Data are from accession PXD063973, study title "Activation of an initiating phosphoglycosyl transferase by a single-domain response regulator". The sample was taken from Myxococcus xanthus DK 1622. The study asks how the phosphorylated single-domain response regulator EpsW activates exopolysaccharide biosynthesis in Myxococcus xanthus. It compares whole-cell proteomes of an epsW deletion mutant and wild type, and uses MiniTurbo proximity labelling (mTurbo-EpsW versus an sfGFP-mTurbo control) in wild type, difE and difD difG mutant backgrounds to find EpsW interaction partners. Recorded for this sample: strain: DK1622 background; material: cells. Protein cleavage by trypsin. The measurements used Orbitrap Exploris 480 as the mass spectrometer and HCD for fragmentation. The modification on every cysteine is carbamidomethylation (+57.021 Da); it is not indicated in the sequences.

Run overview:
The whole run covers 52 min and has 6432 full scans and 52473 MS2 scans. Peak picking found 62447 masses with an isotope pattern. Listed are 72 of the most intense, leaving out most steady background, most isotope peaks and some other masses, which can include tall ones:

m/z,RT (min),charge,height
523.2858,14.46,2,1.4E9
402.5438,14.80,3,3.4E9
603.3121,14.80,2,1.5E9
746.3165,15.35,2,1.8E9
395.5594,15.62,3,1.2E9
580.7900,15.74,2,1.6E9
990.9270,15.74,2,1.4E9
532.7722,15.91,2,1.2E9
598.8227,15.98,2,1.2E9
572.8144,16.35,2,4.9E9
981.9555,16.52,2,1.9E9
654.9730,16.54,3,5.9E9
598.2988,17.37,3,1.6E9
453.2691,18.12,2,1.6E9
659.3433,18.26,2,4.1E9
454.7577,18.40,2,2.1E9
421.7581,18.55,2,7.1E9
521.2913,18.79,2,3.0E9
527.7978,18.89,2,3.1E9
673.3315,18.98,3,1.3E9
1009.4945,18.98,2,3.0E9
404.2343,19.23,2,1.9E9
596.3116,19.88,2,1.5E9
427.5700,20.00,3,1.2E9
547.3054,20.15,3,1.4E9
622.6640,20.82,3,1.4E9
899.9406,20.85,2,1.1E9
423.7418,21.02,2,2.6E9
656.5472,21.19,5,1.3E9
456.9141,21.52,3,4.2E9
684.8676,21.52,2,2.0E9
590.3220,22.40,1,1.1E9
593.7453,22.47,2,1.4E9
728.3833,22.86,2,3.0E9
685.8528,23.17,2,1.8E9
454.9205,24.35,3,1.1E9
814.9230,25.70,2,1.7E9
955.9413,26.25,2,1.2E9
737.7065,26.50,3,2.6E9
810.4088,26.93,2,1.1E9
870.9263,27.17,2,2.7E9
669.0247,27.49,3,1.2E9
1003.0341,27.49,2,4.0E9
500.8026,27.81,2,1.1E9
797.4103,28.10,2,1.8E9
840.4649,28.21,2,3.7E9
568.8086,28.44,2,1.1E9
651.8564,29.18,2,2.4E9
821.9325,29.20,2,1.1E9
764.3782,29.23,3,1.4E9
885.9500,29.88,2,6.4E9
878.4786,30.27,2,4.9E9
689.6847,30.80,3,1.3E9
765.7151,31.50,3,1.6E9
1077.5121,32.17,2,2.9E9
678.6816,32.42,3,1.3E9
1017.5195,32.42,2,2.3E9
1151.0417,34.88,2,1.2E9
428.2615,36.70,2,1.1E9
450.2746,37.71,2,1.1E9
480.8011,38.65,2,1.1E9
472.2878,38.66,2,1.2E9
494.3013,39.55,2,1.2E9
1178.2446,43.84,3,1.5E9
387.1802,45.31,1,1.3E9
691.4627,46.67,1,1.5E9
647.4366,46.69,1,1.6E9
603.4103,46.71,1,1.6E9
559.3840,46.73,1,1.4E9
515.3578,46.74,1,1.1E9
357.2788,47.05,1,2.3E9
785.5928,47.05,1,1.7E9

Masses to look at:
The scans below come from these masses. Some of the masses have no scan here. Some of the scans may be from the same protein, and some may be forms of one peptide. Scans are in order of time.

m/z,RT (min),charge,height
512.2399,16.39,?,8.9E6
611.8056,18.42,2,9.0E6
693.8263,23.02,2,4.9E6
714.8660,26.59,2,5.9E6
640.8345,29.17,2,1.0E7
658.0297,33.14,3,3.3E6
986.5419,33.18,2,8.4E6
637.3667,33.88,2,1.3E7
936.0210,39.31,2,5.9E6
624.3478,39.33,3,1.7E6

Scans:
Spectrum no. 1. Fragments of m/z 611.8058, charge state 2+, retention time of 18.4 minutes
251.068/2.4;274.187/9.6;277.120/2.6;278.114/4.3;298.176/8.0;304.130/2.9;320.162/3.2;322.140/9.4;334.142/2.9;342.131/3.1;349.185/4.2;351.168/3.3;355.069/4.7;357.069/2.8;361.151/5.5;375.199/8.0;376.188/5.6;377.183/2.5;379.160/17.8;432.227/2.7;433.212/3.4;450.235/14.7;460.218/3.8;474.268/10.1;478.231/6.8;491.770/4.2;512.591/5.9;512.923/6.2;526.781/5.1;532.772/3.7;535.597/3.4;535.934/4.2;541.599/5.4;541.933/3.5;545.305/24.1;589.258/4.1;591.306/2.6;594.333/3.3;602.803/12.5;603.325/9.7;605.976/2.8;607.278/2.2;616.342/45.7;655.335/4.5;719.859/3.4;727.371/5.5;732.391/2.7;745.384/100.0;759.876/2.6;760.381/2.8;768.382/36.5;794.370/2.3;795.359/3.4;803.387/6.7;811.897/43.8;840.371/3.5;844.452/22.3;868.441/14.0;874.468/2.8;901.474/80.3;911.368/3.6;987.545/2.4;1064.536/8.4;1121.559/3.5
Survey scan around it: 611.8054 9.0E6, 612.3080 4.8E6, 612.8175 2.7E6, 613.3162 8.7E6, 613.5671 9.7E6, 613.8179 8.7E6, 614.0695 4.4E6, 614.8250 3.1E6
Interpretation: TGYGVEAAVEAR, 95%
Source protein: Uncharacterized protein (MXAN_4602, Q1D3K3)
Peak assignments: 278.114: GYG internal, 304.130: b3-H2O, 320.162: YGV internal, 322.140: b3, 351.168: a4, 361.151: b4-H2O, 375.199: y3, 377.183: GYGV internal, 379.160: b4, 450.235: a5, 460.218: b5-H2O, 474.268: y4, 478.231: b5, 532.772: y10^2, 545.305: y5, 589.258: b6-H2O, 602.803: p-H2O^2, 607.278: b6, 616.342: y6, 727.371: y7-H2O, 745.384: y7, 844.452: y8, 901.474: y9, 1064.536: y10, 1121.559: y11

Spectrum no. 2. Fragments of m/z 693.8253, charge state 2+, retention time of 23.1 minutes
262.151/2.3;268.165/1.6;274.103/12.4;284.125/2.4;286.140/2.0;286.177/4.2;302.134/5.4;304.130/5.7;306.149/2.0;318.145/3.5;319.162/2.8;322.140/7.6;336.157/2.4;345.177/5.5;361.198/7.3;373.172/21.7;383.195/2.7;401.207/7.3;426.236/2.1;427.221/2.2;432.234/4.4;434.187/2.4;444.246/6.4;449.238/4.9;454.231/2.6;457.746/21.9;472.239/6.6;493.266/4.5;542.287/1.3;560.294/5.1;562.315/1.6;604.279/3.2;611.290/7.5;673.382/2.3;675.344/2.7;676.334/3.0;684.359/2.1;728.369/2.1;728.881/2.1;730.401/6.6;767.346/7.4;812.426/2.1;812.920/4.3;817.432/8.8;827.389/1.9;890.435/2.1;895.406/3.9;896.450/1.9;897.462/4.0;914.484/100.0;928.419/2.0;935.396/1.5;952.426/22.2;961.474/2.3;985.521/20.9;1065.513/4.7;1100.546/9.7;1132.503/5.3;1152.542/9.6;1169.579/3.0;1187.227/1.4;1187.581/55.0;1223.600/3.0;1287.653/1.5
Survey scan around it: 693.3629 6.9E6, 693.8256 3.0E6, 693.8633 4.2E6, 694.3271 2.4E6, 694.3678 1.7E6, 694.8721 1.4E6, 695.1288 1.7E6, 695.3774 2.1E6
Interpretation: YASLGQYNEWR, 99%
Source protein: Uncharacterized protein (MXAN_4602, Q1D3K3)
Peak assignments: 304.130: b3-H2O, 322.140: b3, 361.198: y2, 604.279: y4, 767.346: y5, 895.406: y6, 935.396: y7-NH3, 952.426: y7, 1065.513: y8, 1152.542: y9
Another precursor seems to contribute: VVSDAPSGLQAWR, charge 2, m/z 693.36; its peaks: 286.177: b3, 432.234: y3, 472.239: b5, 560.294: y4, 673.382: y5, 730.401: y6, 817.432: y7, 914.484: y8, 985.521: y9, 1100.546: y10, 1187.581: y11

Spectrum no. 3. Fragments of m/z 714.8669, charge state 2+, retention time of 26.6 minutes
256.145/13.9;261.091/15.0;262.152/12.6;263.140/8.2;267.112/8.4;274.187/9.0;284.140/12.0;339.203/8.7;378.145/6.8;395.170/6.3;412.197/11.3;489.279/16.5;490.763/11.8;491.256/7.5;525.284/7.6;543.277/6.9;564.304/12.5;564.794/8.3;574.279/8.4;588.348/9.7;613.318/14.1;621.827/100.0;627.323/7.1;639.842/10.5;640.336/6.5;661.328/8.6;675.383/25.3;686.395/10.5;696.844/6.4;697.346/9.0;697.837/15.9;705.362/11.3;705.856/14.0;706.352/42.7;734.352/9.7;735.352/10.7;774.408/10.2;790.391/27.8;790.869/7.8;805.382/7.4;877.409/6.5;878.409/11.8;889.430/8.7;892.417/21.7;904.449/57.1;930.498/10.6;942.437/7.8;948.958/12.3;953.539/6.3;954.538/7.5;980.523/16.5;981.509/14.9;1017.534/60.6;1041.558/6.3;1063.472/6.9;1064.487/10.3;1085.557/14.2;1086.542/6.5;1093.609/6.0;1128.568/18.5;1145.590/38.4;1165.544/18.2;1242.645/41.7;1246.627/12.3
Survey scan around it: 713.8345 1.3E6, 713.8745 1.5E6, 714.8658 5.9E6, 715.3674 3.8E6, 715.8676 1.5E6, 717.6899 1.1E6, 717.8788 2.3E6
Interpretation: WPQLNDSVNLSR, 99%
Source protein: Uncharacterized protein (MXAN_4602, Q1D3K3)
Peak assignments: 256.145: a2, 262.152: y2, 284.140: b2, 339.203: PQL internal, 395.170: b3-NH3, 412.197: b3, 489.279: y4, 525.284: b4, 564.794: y10-NH3^2, 588.348: y5, 613.318: y11-NH3^2, 621.827: y11^2, 675.383: y6, 705.856: p-H2O^2, 706.352: p-NH3^2, 904.449: y8, 1017.534: y9, 1128.568: y10-NH3, 1145.590: y10, 1242.645: y11

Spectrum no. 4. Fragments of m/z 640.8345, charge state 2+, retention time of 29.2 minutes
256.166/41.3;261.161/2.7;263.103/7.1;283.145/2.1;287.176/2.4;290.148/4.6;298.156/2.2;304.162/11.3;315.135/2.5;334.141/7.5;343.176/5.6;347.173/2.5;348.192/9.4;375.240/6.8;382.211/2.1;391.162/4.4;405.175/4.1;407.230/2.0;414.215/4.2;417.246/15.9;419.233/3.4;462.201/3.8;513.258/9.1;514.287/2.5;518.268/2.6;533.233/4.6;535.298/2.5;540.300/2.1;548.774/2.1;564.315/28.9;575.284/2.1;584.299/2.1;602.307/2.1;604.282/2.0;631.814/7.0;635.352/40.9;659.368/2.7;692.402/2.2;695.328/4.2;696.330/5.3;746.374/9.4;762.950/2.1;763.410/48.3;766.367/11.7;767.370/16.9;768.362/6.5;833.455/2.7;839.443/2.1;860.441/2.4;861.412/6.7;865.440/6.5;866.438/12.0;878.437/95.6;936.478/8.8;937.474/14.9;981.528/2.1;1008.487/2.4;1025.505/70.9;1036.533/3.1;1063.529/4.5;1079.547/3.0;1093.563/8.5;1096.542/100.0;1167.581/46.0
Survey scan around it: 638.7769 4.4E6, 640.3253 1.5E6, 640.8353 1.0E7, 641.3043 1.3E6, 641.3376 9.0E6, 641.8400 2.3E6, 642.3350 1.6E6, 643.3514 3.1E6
Interpretation: IAAFDQAFLER, 99%
Source protein: Uncharacterized protein (MXAN_4602, Q1D3K3)
Peak assignments: 256.166: b3, 261.161: FL internal, 263.103: FD internal, 290.148: AAF internal, 304.162: y2, 334.141: AFD internal, 347.173: QAF internal, 382.211: y6^2, 391.162: FDQ internal, 405.175: AAFD internal, 417.246: y3, 462.201: AFDQ internal, 513.258: y8^2, 548.774: y9^2, 564.315: y4, 575.284: y10-H2O^2, 584.299: y10^2, 635.352: y5, 763.410: y6, 861.412: y7-NH3, 878.437: y7, 1008.487: y8-NH3, 1025.505: y8, 1096.542: y9, 1167.581: y10
Another precursor seems to contribute: WGVAVACAFAAR, charge 2, m/z 639.82; its peaks: 343.176: b3, 414.215: b4, 535.298: y5, 695.328: y6, 766.367: y7, 865.440: y8, 936.478: y9

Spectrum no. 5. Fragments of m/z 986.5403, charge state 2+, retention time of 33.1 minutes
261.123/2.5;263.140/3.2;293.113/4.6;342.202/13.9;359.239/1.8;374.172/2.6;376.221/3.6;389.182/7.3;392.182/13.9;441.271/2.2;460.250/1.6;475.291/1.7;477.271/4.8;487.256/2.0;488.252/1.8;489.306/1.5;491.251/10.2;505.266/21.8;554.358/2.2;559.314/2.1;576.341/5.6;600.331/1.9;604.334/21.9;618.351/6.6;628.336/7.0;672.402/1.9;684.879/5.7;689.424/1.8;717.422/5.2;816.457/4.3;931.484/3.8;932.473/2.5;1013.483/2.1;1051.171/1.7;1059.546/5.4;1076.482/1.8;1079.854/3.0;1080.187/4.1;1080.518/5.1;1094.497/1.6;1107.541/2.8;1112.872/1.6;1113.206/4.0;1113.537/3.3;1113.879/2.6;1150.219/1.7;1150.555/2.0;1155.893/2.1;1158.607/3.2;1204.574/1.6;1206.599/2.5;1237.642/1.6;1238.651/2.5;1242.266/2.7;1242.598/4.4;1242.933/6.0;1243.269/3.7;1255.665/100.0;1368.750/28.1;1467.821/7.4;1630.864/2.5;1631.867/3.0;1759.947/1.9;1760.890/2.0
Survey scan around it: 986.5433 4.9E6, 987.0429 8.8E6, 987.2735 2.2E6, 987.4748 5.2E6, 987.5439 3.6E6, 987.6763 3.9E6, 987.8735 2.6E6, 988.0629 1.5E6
Interpretation: IVEYVLPVQDEQSLLAR, 99%
Source protein: Uncharacterized protein (MXAN_4602, Q1D3K3)
Peak assignments: 263.140: YV internal, 293.113: EY internal, 342.202: b3, 359.239: y3, 374.172: VEY-H2O internal, 376.221: YVL internal, 392.182: VEY internal, 477.271: a4, 487.256: b4-H2O, 491.251: VEYV internal, 505.266: b4, 576.341: a5, 604.334: b5, 628.336: y11^2, 684.879: y12^2, 689.424: a6, 717.422: b6, 816.457: y7, 931.484: y8, 1059.546: y9, 1158.607: y10, 1237.642: y11-H2O, 1238.651: y11-NH3, 1255.665: y11, 1368.750: y12, 1467.821: y13, 1630.864: y14, 1631.867: y14 M+1

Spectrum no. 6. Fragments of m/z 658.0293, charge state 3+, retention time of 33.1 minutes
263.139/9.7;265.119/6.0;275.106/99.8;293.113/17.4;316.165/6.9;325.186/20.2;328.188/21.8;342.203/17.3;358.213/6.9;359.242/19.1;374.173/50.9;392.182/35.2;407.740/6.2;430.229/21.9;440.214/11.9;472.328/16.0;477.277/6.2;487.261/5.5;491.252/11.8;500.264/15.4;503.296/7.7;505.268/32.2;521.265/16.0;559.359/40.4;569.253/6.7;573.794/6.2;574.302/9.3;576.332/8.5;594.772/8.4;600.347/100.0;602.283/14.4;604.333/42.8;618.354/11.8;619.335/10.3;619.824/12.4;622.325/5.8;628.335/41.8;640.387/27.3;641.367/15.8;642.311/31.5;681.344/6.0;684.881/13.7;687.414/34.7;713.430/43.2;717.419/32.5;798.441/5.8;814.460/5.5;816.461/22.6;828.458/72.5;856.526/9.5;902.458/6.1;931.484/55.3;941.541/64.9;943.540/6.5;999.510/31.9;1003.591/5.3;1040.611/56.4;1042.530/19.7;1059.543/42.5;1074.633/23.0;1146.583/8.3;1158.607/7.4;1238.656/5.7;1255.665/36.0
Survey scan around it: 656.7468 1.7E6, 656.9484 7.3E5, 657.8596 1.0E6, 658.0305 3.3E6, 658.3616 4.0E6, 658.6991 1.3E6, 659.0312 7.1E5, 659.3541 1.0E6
The same neutral mass as scan 5, in a different charge state and at about the same time. Shared peaks include that scan's y3, y7, y8, y9, y10, y11, y11^2 and y12^2.
Interpretation: IVEYVLPVQDEQSLLAR, 99%
Source protein: Uncharacterized protein (MXAN_4602, Q1D3K3)
Peak assignments: 325.186: PVQ internal, 342.203: b3, 359.242: y3, 374.173: VEY-H2O internal, 392.182: VEY internal, 440.214: PVQD internal, 472.328: y4, 487.261: b4-H2O, 491.252: VEYV internal, 505.268: b4, 521.265: y9-H2O^2, 559.359: y5, 569.253: PVQDE internal, 604.333: b5, 619.335: y11-H2O^2, 619.824: y11-NH3^2, 628.335: y11^2, 684.881: y12^2, 687.414: y6, 717.419: b6, 798.441: y7-H2O, 814.460: b7, 816.461: y7, 931.484: y8, 1042.530: y9-NH3, 1059.543: y9, 1158.607: y10, 1238.656: y11-NH3, 1255.665: y11
Another precursor seems to contribute: APFPFIPDPEGK, charge 2, m/z 657.84; its peaks: 316.165: b3, 430.229: y4, 642.311: y6, 902.458: y8, 999.510: y9, 1146.583: y10

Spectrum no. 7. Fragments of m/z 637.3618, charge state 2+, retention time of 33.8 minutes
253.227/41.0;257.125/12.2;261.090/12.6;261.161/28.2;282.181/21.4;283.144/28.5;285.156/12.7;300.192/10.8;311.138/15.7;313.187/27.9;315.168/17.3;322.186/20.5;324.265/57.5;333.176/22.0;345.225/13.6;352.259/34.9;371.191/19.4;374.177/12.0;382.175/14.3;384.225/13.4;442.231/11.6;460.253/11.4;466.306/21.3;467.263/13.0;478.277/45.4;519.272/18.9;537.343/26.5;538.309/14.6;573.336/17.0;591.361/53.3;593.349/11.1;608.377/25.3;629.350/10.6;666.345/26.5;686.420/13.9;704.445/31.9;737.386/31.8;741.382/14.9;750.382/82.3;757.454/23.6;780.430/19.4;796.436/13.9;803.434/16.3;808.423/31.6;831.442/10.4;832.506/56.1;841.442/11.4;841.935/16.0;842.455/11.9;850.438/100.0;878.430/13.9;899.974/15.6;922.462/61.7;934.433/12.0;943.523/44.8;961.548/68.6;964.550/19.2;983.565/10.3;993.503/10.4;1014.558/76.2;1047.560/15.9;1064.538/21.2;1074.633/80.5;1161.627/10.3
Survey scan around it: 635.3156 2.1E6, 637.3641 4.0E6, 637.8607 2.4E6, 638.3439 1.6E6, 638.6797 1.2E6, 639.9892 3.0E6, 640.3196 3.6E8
Interpretation: AQLEQIIGVFR, 90%
Source protein: Uncharacterized protein (MXAN_4602, Q1D3K3)
Peak assignments: 313.187: b3, 322.186: y2, 371.191: QLE internal, 442.231: b4, 478.277: y4, 591.361: y5, 666.345: b6-NH3, 704.445: y6, 832.506: y7, 961.548: y8, 1074.633: y9

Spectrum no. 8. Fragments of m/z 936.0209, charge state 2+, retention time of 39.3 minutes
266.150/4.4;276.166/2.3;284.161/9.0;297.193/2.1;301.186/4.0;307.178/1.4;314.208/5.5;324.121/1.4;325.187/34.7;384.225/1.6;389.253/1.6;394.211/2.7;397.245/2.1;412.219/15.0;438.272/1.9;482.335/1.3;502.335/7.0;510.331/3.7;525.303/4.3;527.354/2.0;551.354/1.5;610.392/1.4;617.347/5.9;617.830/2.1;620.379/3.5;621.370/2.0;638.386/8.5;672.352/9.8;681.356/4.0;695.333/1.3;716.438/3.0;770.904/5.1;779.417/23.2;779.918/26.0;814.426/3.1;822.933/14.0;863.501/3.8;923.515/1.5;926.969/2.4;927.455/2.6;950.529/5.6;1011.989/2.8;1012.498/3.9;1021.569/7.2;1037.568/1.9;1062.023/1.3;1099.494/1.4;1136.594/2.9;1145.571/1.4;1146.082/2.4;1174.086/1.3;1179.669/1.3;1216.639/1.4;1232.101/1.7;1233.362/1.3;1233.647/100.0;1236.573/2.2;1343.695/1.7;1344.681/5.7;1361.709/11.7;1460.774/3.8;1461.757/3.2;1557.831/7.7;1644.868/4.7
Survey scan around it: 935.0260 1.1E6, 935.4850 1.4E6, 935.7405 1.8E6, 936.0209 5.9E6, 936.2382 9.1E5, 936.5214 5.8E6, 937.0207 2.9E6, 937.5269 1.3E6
Interpretation: ILSPVQPDASFVDLLTR, 99%
Source protein: Uncharacterized protein (MXAN_4602, Q1D3K3)
Peak assignments: 266.150: SPV-H2O internal, 276.166: y2, 284.161: SPV internal, 314.208: b3, 325.187: PVQ internal, 389.253: y3, 397.245: LSPV internal, 412.219: SPVQ internal, 482.335: a5, 502.335: y4, 510.331: b5, 610.392: a6, 620.379: b6-H2O, 638.386: b6, 672.352: y12-H2O^2, 681.356: y12^2, 770.904: y14-NH3^2, 779.417: y14^2, 779.918: y14^2 M+1, 814.426: y15-NH3^2, 822.933: y15^2, 863.501: y7, 950.529: y8, 1021.569: y9, 1136.594: y10, 1233.647: y11, 1343.695: y12-H2O, 1344.681: y12-NH3, 1361.709: y12, 1460.774: y13, 1557.831: y14, 1644.868: y15

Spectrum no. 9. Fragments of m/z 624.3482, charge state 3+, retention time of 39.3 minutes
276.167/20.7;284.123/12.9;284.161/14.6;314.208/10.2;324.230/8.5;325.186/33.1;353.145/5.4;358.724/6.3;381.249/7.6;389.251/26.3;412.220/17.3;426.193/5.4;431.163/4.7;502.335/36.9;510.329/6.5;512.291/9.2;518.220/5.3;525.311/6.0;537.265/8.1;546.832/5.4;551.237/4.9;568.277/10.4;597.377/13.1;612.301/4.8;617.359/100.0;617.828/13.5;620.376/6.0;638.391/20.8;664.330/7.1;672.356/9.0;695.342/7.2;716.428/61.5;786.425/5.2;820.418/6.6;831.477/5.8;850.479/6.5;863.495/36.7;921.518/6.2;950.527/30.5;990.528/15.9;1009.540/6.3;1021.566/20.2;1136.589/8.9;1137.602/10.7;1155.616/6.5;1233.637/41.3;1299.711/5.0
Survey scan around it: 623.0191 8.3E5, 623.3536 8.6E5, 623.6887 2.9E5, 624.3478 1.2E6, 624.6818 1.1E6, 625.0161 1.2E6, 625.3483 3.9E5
Same neutral mass as scan 8, in a different charge state and at about the same time. The peaks in common include that scan's y2, y3, y4, y7, y8, y9, y10 and y11.
Interpretation: ILSPVQPDASFVDLLTR, 99%
Source protein: Uncharacterized protein (MXAN_4602, Q1D3K3)
Peak assignments: 276.167: y2, 284.123: PDA internal, 284.161: SPV internal, 314.208: b3, 325.186: PVQ internal, 358.724: y6^2, 389.251: y3, 412.220: SPVQ internal, 502.335: y4, 510.329: b5, 537.265: PVQPD internal, 617.359: y5, 620.376: b6-H2O, 638.391: b6, 672.356: y12-H2O^2, 716.428: y6, 850.479: b8, 863.495: y7, 921.518: b9, 950.527: y8, 990.528: b10-H2O, 1021.566: y9, 1136.589: y10, 1137.602: b11-H2O, 1155.616: b11, 1233.637: y11

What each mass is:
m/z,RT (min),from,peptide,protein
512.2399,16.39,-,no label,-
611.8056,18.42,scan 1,TGYGVEAAVEAR,Uncharacterized protein (Q1D3K3)
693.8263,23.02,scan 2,YASLGQYNEWR,Uncharacterized protein (Q1D3K3)
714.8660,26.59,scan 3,WPQLNDSVNLSR,Uncharacterized protein (Q1D3K3)
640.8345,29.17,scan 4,IAAFDQAFLER,Uncharacterized protein (Q1D3K3)
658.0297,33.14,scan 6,IVEYVLPVQDEQSLLAR,Uncharacterized protein (Q1D3K3)
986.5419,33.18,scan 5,IVEYVLPVQDEQSLLAR,Uncharacterized protein (Q1D3K3)
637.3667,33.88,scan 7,AQLEQIIGVFR,Uncharacterized protein (Q1D3K3)
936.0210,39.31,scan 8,ILSPVQPDASFVDLLTR,Uncharacterized protein (Q1D3K3)
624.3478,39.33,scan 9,ILSPVQPDASFVDLLTR,Uncharacterized protein (Q1D3K3)

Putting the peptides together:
- Scans 1, 2, 3, 4, 5, 6, 7, 8 and 9: 7 peptides of Uncharacterized protein (MXAN_4602, Q1D3K3). These scans cover residues 5-21, 52-62, 76-92, 197-208 and 243-276 of its 324 residues.